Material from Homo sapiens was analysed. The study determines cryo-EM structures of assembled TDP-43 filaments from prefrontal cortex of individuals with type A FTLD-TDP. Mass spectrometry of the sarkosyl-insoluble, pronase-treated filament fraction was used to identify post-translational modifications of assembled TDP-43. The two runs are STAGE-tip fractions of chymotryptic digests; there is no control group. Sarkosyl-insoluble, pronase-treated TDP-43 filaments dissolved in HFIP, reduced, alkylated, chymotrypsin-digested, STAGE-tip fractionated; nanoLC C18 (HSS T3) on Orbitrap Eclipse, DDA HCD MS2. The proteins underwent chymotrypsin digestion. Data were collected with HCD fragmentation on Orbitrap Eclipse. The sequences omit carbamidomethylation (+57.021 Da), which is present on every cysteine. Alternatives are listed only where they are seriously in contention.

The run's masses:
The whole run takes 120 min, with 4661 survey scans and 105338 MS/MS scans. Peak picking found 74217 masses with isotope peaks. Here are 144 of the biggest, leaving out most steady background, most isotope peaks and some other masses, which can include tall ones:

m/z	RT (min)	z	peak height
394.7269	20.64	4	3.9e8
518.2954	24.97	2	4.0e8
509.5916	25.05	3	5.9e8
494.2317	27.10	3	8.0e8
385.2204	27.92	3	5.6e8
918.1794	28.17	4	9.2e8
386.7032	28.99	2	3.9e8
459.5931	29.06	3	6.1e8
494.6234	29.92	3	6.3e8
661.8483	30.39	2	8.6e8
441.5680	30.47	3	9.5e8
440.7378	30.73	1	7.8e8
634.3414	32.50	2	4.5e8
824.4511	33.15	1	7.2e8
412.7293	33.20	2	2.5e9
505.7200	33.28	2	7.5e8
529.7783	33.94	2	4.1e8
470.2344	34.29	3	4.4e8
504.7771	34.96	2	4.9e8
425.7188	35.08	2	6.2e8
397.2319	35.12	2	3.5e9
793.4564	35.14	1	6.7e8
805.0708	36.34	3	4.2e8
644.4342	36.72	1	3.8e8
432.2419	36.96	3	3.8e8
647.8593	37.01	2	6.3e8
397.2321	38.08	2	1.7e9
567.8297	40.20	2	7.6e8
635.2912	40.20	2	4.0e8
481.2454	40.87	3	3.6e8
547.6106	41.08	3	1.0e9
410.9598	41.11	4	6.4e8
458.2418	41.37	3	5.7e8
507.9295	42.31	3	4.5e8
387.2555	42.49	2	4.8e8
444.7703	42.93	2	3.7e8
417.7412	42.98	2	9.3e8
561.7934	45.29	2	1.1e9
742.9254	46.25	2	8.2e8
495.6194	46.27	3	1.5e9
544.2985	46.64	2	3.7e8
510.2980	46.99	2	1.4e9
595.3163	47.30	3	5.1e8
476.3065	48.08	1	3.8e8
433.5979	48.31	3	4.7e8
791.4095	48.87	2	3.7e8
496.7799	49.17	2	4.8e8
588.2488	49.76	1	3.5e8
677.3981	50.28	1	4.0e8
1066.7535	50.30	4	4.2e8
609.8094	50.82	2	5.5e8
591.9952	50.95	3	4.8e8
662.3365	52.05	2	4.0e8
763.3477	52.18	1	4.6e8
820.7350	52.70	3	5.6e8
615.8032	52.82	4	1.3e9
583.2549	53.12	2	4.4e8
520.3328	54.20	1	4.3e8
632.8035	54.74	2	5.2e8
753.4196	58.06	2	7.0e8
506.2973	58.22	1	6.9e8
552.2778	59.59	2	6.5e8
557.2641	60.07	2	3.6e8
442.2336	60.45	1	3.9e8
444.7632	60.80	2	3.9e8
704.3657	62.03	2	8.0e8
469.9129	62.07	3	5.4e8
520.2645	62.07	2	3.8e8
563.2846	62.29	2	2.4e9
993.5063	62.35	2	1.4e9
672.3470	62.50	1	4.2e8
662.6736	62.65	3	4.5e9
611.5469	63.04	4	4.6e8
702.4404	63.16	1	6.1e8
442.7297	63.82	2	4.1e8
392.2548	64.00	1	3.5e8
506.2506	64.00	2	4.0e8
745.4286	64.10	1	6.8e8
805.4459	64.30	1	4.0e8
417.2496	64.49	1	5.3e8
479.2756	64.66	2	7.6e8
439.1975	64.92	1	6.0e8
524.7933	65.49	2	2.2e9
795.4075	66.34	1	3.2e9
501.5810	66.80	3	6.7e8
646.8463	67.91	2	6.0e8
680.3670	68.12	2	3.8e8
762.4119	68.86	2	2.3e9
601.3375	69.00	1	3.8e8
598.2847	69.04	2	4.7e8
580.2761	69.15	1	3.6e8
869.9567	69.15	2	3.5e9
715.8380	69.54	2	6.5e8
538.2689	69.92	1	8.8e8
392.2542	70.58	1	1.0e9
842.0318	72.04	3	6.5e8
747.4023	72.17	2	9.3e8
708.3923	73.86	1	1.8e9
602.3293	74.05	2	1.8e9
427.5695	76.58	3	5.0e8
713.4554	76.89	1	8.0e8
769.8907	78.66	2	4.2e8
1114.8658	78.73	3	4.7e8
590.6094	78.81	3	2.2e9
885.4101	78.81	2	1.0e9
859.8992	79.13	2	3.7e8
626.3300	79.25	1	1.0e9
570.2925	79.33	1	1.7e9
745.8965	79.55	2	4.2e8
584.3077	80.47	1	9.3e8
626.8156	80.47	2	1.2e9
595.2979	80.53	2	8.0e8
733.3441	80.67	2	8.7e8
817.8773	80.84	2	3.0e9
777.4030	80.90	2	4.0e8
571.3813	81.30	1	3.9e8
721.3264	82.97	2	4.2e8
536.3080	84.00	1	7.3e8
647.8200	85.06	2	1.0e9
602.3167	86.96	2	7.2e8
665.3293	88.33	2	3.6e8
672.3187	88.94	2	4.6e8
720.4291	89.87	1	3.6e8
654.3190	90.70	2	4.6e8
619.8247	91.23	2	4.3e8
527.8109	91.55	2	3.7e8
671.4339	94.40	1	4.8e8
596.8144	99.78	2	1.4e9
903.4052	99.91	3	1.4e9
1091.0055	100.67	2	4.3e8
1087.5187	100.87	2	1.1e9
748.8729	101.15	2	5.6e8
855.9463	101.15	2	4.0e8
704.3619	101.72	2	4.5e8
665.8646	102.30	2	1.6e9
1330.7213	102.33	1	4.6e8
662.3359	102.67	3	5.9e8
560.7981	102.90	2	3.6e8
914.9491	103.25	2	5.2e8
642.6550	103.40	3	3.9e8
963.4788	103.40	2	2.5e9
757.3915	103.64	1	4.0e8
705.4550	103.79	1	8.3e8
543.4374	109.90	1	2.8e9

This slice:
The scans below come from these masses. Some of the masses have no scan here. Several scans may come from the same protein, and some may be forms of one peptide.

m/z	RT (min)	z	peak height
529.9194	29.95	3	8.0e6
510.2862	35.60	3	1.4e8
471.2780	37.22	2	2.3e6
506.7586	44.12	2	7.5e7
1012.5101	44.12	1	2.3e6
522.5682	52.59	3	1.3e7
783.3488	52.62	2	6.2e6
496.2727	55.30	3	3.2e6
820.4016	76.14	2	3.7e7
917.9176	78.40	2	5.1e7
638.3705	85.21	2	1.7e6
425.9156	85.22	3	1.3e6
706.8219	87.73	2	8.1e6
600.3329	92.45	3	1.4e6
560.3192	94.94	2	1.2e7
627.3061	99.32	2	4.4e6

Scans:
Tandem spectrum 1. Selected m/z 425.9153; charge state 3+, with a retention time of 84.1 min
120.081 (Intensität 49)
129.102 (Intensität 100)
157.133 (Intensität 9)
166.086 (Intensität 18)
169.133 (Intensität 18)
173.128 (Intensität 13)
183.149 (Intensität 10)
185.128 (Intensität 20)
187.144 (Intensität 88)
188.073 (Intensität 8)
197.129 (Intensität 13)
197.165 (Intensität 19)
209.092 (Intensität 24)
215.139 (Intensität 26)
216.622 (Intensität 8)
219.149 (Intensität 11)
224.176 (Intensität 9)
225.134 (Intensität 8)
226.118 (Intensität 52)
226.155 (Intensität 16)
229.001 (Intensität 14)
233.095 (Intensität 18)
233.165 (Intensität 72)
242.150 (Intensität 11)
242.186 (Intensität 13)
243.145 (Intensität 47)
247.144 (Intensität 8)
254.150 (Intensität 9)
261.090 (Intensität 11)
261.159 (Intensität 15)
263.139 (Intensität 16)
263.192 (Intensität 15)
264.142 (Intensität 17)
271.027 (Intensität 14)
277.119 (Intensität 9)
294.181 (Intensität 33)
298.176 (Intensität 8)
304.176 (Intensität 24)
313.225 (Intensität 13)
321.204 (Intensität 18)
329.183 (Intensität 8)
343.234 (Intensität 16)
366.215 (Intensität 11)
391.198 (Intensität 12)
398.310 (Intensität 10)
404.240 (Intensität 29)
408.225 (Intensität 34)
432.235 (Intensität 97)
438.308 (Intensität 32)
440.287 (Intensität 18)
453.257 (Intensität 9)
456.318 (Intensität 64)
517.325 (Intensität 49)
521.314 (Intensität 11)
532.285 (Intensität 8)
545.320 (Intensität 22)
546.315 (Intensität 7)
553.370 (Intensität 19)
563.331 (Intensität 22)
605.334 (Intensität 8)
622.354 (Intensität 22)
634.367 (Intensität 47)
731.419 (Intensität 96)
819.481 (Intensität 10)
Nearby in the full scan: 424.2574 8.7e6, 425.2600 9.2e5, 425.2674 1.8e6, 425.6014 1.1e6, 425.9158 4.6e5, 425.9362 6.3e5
Ranked matches:
  RFQIPAQRLF (confident, 99%)
Protein: Phytanoyl-CoA hydroxylase-interacting protein (PHYHIP, Q92561)
Peak annotations:
mz,ion
166.086,y1
563.331,y4
634.367,y5
731.419,y6
366.215,y6(2+)
304.176,b2
432.235,b3
216.622,b3(2+)
545.320,b4
261.159,y2-H2O
404.240,a3
517.325,a4
453.257,internal PAQR
120.081,imm(F)
Probable co-eluting peptide: TLKLPVTINKF, 3+, precursor 425.27. Ions: b2 215.139, y2 294.181, b3 343.234, y3 408.225, b4 456.318, b5 553.370, y5 622.354

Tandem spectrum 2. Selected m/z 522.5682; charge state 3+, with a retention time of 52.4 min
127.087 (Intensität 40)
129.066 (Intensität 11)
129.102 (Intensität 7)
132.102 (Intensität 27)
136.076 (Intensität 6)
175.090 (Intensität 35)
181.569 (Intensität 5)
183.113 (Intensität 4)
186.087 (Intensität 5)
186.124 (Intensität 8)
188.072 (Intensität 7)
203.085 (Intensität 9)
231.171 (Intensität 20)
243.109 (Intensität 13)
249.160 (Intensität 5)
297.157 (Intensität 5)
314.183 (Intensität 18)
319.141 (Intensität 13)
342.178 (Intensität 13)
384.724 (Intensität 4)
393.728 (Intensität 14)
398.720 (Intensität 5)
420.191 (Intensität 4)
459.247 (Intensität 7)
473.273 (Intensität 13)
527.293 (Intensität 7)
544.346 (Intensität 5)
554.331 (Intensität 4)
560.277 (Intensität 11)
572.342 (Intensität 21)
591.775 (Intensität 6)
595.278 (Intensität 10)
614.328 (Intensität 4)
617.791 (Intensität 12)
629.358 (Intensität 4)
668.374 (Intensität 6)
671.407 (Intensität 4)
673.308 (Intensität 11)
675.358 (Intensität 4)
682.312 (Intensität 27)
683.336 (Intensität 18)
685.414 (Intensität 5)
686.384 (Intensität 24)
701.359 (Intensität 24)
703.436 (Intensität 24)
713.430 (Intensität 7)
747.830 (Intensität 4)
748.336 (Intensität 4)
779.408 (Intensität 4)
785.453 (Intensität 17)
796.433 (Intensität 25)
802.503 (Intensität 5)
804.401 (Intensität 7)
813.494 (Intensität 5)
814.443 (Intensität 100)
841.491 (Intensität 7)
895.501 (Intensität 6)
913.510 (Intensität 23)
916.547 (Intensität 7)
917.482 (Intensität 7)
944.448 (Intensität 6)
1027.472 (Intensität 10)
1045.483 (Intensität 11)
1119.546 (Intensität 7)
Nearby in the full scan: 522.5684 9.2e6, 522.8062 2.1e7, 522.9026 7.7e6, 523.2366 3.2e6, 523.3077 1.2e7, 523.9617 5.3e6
Ranked matches:
  AMEDSDLERVTHY (confident, 99%)
Protein: Phytanoyl-CoA hydroxylase-interacting protein (PHYHIP, Q92561)
Peak annotations:
mz,ion
319.141,y2
420.191,y3
675.358,y5
804.401,y6
917.482,y7
459.247,y7(2+)
1119.546,y9
560.277,y9(2+)
617.791,y10(2+)
682.312,y11(2+)
747.830,y12(2+)
203.085,b2
673.308,y11-H2O(2+)
175.090,a2
136.076,imm(Y)
748.336,y12(2+) isotope

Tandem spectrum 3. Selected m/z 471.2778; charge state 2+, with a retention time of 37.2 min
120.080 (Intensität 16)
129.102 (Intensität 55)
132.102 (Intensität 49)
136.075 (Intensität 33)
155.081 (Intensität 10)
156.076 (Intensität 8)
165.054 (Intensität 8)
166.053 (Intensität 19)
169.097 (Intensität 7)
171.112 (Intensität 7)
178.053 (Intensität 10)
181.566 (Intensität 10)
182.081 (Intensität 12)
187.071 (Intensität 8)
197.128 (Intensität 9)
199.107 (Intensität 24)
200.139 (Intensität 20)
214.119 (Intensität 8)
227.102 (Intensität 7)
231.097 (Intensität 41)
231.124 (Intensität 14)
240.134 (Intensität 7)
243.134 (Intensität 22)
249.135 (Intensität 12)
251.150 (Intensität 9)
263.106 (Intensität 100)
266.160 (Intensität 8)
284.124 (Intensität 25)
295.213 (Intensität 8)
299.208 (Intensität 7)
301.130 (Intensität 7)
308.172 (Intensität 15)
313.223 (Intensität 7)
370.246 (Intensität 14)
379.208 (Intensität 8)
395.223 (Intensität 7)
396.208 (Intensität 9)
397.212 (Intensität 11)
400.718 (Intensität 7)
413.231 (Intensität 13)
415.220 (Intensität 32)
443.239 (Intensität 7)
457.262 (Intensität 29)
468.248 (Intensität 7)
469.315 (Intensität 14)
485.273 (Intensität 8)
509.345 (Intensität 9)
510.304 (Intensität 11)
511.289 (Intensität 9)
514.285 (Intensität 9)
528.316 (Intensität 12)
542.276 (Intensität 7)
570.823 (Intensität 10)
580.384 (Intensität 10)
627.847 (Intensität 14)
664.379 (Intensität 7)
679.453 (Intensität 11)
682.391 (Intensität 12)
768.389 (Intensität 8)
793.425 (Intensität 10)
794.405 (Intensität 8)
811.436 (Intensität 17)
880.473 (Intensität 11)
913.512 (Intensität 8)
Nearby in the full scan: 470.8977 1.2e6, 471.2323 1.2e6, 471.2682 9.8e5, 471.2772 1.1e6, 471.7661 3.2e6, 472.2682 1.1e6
Ranked matches:
  VAKAVPLPM(ox) (confident, 98%)
Protein: Phytanoyl-CoA hydroxylase-interacting protein (PHYHIP, Q92561) (or a close relative)
Peak annotations:
mz,ion
166.053,y1
263.106,y2
171.112,b2
299.208,b3
370.246,b4
469.315,b5
679.453,b7
199.107,y2-CH4SO
413.231,y8-NH3(2+)

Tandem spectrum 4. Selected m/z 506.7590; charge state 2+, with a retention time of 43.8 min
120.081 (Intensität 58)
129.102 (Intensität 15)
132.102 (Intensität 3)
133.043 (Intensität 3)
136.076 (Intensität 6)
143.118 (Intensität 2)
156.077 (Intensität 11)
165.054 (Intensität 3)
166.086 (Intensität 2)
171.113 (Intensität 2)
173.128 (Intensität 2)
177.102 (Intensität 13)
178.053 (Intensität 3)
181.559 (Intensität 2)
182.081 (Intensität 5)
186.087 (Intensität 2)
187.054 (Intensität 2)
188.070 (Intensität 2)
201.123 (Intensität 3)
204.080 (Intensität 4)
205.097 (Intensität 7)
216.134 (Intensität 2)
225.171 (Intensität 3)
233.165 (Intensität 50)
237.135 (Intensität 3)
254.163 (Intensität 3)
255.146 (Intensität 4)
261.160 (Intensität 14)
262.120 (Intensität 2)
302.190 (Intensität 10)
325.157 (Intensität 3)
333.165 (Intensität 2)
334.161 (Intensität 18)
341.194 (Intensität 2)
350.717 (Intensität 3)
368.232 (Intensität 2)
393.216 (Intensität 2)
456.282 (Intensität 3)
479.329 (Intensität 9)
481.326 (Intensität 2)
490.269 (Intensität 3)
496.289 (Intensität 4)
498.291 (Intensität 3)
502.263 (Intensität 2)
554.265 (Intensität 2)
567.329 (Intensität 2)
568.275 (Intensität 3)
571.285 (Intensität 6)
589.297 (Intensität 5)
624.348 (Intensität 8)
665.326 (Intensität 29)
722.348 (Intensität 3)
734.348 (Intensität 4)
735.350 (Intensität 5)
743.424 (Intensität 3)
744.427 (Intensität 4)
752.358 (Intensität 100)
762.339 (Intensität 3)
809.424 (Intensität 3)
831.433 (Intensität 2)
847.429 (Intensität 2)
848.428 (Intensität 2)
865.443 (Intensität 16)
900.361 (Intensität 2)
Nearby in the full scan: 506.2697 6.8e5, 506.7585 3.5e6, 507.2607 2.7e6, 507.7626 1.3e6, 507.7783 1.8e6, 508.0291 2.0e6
Ranked matches:
  FLSPRTEY (confident, 99%)
Protein: Phytanoyl-CoA hydroxylase-interacting protein (PHYHIP, Q92561) (or a close relative)
Peak annotations:
mz,ion
182.081,y1
568.275,y4
665.326,y5
333.165,y5(2+)
752.358,y6
865.443,y7
261.160,b2
831.433,b7
734.348,y6-H2O
847.429,y7-H2O
233.165,a2
173.128,internal LS-CO
201.123,internal LS
254.163,internal PR
341.194,internal SPR
120.081,imm(F)
136.076,imm(Y)
848.428,y7-H2O isotope

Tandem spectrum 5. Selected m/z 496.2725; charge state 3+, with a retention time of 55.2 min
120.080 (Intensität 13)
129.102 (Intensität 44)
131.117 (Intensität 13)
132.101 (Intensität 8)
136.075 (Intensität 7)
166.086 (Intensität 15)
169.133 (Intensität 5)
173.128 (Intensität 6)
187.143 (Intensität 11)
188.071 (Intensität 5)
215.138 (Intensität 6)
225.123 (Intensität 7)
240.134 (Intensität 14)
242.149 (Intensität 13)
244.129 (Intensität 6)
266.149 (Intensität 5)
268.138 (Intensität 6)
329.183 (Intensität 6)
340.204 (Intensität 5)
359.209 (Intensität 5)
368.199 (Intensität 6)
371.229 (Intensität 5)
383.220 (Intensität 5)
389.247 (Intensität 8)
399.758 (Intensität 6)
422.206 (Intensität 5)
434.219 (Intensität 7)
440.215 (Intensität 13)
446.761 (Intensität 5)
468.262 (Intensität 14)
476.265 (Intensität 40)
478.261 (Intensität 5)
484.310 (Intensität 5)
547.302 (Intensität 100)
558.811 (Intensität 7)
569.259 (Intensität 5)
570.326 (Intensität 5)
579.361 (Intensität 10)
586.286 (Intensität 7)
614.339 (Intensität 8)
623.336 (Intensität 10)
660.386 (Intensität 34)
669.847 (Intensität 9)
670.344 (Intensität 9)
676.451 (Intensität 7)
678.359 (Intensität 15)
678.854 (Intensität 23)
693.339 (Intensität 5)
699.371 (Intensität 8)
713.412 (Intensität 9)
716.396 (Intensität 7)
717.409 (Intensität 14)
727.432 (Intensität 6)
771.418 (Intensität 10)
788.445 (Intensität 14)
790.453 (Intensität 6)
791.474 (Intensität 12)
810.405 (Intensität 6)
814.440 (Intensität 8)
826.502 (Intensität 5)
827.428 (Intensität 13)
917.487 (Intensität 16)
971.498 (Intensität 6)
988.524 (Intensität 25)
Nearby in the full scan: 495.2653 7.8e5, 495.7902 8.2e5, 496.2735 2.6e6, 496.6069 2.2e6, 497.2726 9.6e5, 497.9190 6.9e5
Ranked matches:
  LQEKAEQIAGRML (confident, 99%)
Protein: Phytanoyl-CoA hydroxylase-interacting protein (PHYHIP, Q92561)
Peak annotations:
mz,ion
132.101,y1
476.265,y4
547.302,y5
660.386,y6
788.445,y7
917.487,y8
988.524,y9
558.811,y10(2+)
623.336,y11(2+)
242.149,b2
570.326,b5
699.371,b6
827.428,b7
678.359,b12(2+)
771.418,y7-NH3
971.498,y9-NH3
678.854,y12-NH3(2+)
225.123,b2-NH3
810.405,b7-NH3
669.847,b12-NH3(2+)
329.183,internal EKA
670.344,b12-NH3(2+) isotope

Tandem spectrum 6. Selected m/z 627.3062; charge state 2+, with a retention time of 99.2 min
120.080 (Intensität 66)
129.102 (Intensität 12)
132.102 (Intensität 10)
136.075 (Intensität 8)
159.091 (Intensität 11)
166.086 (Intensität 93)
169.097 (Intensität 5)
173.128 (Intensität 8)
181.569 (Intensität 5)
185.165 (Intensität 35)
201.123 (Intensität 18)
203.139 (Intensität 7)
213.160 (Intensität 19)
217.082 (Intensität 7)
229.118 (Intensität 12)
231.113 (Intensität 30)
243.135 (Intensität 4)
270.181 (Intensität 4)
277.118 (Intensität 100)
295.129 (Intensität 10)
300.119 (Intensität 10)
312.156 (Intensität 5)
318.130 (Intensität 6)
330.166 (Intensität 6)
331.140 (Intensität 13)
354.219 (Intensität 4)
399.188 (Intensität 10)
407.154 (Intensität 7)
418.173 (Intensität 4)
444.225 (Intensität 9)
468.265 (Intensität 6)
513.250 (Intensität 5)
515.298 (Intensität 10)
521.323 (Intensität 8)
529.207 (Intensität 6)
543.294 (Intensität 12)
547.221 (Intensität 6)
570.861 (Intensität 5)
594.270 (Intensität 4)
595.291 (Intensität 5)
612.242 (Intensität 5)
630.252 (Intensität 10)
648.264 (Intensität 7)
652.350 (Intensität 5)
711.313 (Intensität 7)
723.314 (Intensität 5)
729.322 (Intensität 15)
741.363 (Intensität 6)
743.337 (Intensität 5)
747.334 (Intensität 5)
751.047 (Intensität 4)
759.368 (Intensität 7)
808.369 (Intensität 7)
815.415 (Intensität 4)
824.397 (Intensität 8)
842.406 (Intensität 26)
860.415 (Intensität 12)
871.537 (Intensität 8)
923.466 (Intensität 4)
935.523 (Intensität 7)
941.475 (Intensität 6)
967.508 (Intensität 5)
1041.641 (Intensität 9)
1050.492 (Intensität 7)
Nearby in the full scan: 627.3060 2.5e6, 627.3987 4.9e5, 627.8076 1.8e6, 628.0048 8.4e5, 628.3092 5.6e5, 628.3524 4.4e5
Ranked matches:
  LVSGWSETVEF (confident, 99%)
Protein: Phytanoyl-CoA hydroxylase-interacting protein (PHYHIP, Q92561)
Peak annotations:
mz,ion
166.086,y1
295.129,y2
711.313,y6
213.160,b2
543.294,b5
759.368,b7
860.415,b8
277.118,y2-H2O
741.363,b7-H2O
842.406,b8-H2O
941.475,b9-H2O
185.165,a2
515.298,a5
173.128,internal TV-CO
201.123,internal TV
217.082,internal SE
229.118,internal VE
300.119,internal SET-H2O
312.156,internal ETV-H2O
318.130,internal SET
330.166,internal ETV
331.140,internal SGW
418.173,internal SGWS
120.080,imm(F)
159.091,imm(W)

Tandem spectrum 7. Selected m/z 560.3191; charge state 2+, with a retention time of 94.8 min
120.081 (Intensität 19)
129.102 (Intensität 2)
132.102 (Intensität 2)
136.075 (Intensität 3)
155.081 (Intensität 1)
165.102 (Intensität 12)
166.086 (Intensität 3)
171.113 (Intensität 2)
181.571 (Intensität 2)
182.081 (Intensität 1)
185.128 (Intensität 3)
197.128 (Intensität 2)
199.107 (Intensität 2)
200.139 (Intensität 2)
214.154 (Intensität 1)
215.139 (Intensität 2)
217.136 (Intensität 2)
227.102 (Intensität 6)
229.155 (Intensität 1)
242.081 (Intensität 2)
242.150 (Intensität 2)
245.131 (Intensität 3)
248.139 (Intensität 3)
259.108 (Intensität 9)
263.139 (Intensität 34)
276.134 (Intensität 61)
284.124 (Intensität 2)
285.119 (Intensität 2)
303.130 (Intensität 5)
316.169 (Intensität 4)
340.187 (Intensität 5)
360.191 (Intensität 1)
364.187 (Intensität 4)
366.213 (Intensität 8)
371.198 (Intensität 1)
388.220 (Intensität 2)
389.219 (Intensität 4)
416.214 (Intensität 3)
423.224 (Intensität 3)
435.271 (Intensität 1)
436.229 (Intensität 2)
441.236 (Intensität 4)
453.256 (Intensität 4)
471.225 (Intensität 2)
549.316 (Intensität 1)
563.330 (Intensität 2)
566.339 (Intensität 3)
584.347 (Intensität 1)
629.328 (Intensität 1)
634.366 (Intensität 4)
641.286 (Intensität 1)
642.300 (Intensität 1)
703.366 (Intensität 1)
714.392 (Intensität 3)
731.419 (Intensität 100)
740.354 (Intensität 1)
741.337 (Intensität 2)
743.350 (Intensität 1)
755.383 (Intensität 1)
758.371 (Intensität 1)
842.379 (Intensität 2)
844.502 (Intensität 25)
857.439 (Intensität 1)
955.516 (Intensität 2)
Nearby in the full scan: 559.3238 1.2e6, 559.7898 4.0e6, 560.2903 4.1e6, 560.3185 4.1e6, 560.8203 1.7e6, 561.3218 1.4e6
Compared with scan 1, the neutral mass is about 156.10 Da lighter. Recurring here: scan 1's y1, y4, y5, y6 and y6(2+). Shifted by that mass: scan 1's b3 to 276.134 (b2 here), b4 to 389.219 (b3 here).
Ranked matches:
  FQIPAQRLF (confident, 99%)
Protein: Phytanoyl-CoA hydroxylase-interacting protein (PHYHIP, Q92561)
Peak annotations:
mz,ion
166.086,y1
435.271,y3
563.330,y4
634.366,y5
731.419,y6
366.213,y6(2+)
844.502,y7
276.134,b2
389.219,b3
714.392,y6-NH3
259.108,b2-NH3
248.139,a2
214.154,internal QI-CO
242.150,internal QI
453.256,internal PAQR
566.339,internal PAQRL
120.081,imm(F)

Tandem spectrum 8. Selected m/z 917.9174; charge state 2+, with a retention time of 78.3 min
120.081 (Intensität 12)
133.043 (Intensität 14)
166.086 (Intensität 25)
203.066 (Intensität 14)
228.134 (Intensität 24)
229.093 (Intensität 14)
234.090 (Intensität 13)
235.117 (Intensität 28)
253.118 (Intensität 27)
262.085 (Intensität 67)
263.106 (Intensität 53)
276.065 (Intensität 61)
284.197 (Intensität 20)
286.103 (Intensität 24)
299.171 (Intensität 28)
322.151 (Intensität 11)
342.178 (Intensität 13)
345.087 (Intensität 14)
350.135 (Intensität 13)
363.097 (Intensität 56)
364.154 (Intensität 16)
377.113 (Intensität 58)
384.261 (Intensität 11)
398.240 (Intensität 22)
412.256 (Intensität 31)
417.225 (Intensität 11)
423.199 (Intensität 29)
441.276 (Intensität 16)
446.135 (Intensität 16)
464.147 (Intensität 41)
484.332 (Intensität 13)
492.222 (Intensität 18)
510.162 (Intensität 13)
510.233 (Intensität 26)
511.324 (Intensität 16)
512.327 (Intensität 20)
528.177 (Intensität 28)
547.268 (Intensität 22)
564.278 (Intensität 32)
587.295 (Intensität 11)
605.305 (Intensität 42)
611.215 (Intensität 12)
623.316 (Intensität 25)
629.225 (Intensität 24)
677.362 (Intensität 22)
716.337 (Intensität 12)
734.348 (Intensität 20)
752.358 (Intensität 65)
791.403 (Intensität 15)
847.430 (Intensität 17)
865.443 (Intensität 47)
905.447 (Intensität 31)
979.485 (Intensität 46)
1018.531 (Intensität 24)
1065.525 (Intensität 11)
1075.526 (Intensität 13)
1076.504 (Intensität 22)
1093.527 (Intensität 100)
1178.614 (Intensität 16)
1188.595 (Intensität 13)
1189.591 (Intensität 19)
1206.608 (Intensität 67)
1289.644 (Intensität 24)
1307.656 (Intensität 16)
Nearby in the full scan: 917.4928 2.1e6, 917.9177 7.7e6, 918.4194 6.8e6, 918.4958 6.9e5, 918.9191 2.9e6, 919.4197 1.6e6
Ranked matches:
  STPHSIEINNITCDSF (confident, 99%)
Protein: Phytanoyl-CoA hydroxylase-interacting protein (PHYHIP, Q92561)
Peak annotations:
mz,ion
166.086,y1
253.118,y2
528.177,y4
629.225,y5
423.199,b4
510.233,b5
623.316,b6
752.358,b7
865.443,b8
979.485,b9
1093.527,b10
547.268,b10(2+)
1206.608,b11
1307.656,b12
734.348,b13(2+)
350.135,y3-H2O
510.162,y4-H2O
611.215,y5-H2O
492.222,b5-H2O
605.305,b6-H2O
847.430,b8-H2O
1075.526,b10-H2O
1076.504,b10-NH3
1188.595,b11-H2O
1189.591,b11-NH3
1289.644,b12-H2O
1178.614,a11
203.066,internal DS
228.134,internal IN
229.093,internal NN
234.090,internal TC-CO
235.117,internal PH
262.085,internal TC
276.065,internal CD
322.151,internal PHS
342.178,internal INN
345.087,internal CDS-H2O
363.097,internal CDS
377.113,internal TCD
464.147,internal TCDS
564.278,internal PHSIE
677.362,internal PHSIEI
120.081,imm(F)
133.043,imm(C(cam))

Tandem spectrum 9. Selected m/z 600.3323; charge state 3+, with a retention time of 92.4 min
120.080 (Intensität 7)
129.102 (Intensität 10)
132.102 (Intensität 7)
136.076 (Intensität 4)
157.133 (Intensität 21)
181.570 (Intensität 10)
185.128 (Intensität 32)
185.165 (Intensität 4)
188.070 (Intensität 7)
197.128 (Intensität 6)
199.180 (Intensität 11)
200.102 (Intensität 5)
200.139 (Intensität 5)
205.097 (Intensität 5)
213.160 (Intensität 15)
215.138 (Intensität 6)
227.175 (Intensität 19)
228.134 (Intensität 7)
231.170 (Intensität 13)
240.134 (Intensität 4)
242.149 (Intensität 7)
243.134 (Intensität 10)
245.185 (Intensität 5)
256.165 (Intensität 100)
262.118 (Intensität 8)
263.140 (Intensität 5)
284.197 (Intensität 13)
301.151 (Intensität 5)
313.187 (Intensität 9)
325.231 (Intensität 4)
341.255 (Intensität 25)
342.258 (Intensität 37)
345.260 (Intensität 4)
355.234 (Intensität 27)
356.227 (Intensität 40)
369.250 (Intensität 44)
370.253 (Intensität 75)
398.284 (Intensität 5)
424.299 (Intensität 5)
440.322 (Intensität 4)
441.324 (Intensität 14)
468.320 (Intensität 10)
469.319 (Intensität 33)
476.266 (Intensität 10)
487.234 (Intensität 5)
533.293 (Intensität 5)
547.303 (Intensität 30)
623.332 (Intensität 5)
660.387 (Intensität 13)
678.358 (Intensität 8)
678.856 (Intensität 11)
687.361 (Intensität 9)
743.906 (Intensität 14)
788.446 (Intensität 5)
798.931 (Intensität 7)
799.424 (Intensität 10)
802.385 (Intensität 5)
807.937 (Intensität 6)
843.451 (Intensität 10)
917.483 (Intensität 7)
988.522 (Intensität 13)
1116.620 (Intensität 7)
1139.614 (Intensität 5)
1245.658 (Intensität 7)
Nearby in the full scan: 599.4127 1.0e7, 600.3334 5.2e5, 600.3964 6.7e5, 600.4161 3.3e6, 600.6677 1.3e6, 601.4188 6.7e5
Against scan 5, this peptide measures about 312.18 Da heavier. The peaks in common include that scan's y1, y4, y5, y6, y7, y8, y9 and y11(2+). Shifted by that mass: scan 5's b7 to 1139.614 (b10 here).
Ranked matches:
  LAQLQEKAEQIAGRML (confident, 99%)
Protein: Phytanoyl-CoA hydroxylase-interacting protein (PHYHIP, Q92561)
Peak annotations:
mz,ion
132.102,y1
263.140,y2
476.266,y4
547.303,y5
660.387,y6
788.446,y7
917.483,y8
988.522,y9
1116.620,y10
1245.658,y11
623.332,y11(2+)
687.361,y12(2+)
743.906,y13(2+)
807.937,y14(2+)
843.451,y15(2+)
185.128,b2
313.187,b3
1139.614,b10
678.358,y12-H2O(2+)
678.856,y12-NH3(2+)
798.931,y14-H2O(2+)
799.424,y14-NH3(2+)
157.133,a2
242.149,internal IAG

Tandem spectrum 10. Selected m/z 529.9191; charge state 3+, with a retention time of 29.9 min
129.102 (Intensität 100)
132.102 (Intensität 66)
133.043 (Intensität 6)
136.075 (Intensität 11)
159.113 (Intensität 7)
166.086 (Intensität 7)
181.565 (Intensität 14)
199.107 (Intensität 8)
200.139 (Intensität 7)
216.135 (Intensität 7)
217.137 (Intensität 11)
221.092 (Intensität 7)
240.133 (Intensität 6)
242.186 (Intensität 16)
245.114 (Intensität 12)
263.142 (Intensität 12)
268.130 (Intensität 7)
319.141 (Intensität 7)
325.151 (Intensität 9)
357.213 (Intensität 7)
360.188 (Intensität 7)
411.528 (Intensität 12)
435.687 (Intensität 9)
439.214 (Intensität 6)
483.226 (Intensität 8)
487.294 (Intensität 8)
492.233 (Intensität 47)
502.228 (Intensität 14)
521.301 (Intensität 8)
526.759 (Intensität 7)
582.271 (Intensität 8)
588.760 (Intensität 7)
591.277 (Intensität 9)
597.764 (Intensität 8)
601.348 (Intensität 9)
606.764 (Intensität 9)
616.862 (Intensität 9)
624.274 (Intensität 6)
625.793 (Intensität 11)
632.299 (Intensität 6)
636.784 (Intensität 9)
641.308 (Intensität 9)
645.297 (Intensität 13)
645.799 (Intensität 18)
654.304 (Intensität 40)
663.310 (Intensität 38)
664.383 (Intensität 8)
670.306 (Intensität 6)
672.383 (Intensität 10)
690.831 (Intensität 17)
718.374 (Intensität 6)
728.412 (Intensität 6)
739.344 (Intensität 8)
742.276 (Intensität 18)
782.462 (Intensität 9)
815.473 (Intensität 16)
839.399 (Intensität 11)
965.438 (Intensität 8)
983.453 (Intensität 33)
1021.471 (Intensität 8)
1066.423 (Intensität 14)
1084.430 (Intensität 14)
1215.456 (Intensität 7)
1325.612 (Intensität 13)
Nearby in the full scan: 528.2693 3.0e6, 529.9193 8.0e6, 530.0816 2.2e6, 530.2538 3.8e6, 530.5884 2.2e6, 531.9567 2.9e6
Ranked matches:
  LKDNSGSHGSPTSGML (probable, 90%)
Protein: Phytanoyl-CoA hydroxylase-interacting protein (PHYHIP, Q92561)
Peak annotations:
mz,ion
132.102,y1
263.142,y2
242.186,b2
357.213,b3
839.399,b8
983.453,b10
492.233,b10(2+)
591.277,b12(2+)
1325.612,b14
663.310,b14(2+)
965.438,b10-H2O
483.226,b10-H2O(2+)
582.271,b12-H2O(2+)
625.793,b13-H2O(2+)
654.304,b14-H2O(2+)

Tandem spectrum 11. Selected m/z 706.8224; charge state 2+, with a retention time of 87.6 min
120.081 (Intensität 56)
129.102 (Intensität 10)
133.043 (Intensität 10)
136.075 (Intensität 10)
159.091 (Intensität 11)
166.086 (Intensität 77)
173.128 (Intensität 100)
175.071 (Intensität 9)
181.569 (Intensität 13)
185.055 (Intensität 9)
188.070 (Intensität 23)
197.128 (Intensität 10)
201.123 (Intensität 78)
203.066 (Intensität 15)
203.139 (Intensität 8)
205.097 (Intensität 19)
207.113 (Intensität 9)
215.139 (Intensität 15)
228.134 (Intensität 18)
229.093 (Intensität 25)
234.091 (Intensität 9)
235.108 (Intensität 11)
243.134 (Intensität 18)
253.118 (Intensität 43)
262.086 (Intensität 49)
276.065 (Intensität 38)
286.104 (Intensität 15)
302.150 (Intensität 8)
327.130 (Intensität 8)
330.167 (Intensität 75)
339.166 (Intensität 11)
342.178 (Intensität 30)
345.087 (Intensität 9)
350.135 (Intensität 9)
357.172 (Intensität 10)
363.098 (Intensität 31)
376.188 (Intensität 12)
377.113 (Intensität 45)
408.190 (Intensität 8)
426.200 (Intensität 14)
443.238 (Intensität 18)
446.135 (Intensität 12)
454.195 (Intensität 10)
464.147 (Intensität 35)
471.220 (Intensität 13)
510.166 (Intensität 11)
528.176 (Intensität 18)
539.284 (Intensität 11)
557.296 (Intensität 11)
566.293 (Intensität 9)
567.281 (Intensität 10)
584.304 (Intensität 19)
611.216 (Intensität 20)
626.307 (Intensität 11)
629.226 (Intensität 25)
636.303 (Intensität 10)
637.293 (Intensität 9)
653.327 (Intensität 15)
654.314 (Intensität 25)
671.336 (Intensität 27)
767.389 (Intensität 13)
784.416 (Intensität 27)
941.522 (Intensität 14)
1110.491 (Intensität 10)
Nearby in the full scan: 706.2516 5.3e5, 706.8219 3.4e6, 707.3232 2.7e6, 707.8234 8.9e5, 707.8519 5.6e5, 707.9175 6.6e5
Relative to scan 8, this peptide measures about 422.19 Da lighter. Recurring here: that scan's y1, y2, y4 and y5. Moved by the same mass: scan 8's b6 to 201.123 (b2 here), b7 to 330.167 (b3 here), b9 to 557.296 (b5 here), b10 to 671.336 (b6 here), b11 to 784.416 (b7 here).
Ranked matches:
  SIEINNITCDSF (confident, 99%)
Protein: Phytanoyl-CoA hydroxylase-interacting protein (PHYHIP, Q92561)
Peak annotations:
mz,ion
166.086,y1
253.118,y2
528.176,y4
629.226,y5
201.123,b2
330.167,b3
557.296,b5
671.336,b6
784.416,b7
235.108,y2-H2O
350.135,y3-H2O
510.166,y4-H2O
611.216,y5-H2O
539.284,b5-H2O
653.327,b6-H2O
654.314,b6-NH3
767.389,b7-NH3
173.128,a2
175.071,internal DS-CO
185.055,internal DS-H2O
197.128,internal IT-H2O
203.066,internal DS
215.139,internal IT
228.134,internal IN
229.093,internal NN
234.091,internal TC-CO
243.134,internal IE
262.086,internal TC
276.065,internal CD
342.178,internal INN
345.087,internal CDS-H2O
363.098,internal CDS
377.113,internal TCD
464.147,internal TCDS
471.220,internal EINN
120.081,imm(F)
133.043,imm(C(cam))

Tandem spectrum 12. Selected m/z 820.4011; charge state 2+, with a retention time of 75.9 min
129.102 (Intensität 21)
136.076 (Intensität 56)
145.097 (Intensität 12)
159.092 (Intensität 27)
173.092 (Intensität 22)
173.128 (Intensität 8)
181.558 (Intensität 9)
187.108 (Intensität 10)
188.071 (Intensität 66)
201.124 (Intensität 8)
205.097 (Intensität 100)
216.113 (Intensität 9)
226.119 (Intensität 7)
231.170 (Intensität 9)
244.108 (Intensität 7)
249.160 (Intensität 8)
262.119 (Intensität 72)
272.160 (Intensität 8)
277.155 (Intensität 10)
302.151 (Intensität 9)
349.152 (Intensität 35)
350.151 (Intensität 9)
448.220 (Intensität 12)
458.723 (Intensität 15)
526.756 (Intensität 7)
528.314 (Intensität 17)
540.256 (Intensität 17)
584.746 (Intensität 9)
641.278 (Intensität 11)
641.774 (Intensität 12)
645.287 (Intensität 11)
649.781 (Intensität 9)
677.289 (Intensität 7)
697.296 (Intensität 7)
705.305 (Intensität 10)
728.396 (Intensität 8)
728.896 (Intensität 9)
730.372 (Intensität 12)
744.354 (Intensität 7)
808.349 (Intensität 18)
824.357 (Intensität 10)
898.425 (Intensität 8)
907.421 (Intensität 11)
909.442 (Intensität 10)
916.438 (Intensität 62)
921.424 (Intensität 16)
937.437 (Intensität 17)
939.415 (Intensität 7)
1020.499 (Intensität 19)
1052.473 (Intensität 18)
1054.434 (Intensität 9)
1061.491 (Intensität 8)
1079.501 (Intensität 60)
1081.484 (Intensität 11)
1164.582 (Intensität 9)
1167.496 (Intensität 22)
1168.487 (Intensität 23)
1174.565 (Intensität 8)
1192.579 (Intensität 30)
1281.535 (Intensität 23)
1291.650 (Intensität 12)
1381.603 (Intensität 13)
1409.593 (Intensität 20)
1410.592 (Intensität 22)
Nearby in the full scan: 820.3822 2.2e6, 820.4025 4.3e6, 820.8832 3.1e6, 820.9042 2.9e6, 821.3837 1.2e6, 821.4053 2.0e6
Ranked matches:
  TAVKQSDGEYLVSGW (confident, 99%)
Protein: Phytanoyl-CoA hydroxylase-interacting protein (PHYHIP, Q92561)
Peak annotations:
mz,ion
205.097,y1
262.119,y2
349.152,y3
448.220,y4
173.092,b2
272.160,b3
528.314,b5
730.372,b7
916.438,b9
458.723,b9(2+)
1079.501,b10
540.256,b10(2+)
1192.579,b11
1291.650,b12
244.108,y2-H2O
898.425,b9-H2O
1061.491,b10-H2O
1174.565,b11-H2O
145.097,a2
1164.582,a11
187.108,internal VS
249.160,internal YL-CO
277.155,internal YL
136.076,imm(Y)
159.092,imm(W)

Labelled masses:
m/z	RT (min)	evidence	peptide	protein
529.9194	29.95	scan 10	LKDNSGSHGSPTSGML	PHYHIP
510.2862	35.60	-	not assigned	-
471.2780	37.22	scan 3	VAKAVPLPM(ox)	PHYHIP (or a close relative)
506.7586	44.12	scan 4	FLSPRTEY	PHYHIP (or a close relative)
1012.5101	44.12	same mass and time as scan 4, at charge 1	FLSPRTEY	PHYHIP (or a close relative)
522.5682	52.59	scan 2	AMEDSDLERVTHY	PHYHIP
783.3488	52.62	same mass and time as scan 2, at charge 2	AMEDSDLERVTHY	PHYHIP
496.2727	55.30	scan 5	LQEKAEQIAGRML	PHYHIP
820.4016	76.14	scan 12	TAVKQSDGEYLVSGW	PHYHIP
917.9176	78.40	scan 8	STPHSIEINNITCDSF	PHYHIP
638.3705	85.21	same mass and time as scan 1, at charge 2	RFQIPAQRLF	PHYHIP
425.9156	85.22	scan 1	RFQIPAQRLF	PHYHIP
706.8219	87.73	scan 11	SIEINNITCDSF	PHYHIP
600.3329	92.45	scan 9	LAQLQEKAEQIAGRML	PHYHIP
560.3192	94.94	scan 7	FQIPAQRLF	PHYHIP
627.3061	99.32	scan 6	LVSGWSETVEF	PHYHIP

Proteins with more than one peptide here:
- Scans 1, 2, 3, 4, 5, 6, 7, 8, 9, 10, 11 and 12: 12 peptides of Phytanoyl-CoA hydroxylase-interacting protein (PHYHIP, Q92561). These scans cover residues 5-20, 25-37, 62-70, 77-84, 90-110, 120-135, 164-179 and 205-214 of its 330 residues. 2 of the peptides could also come from a close relative.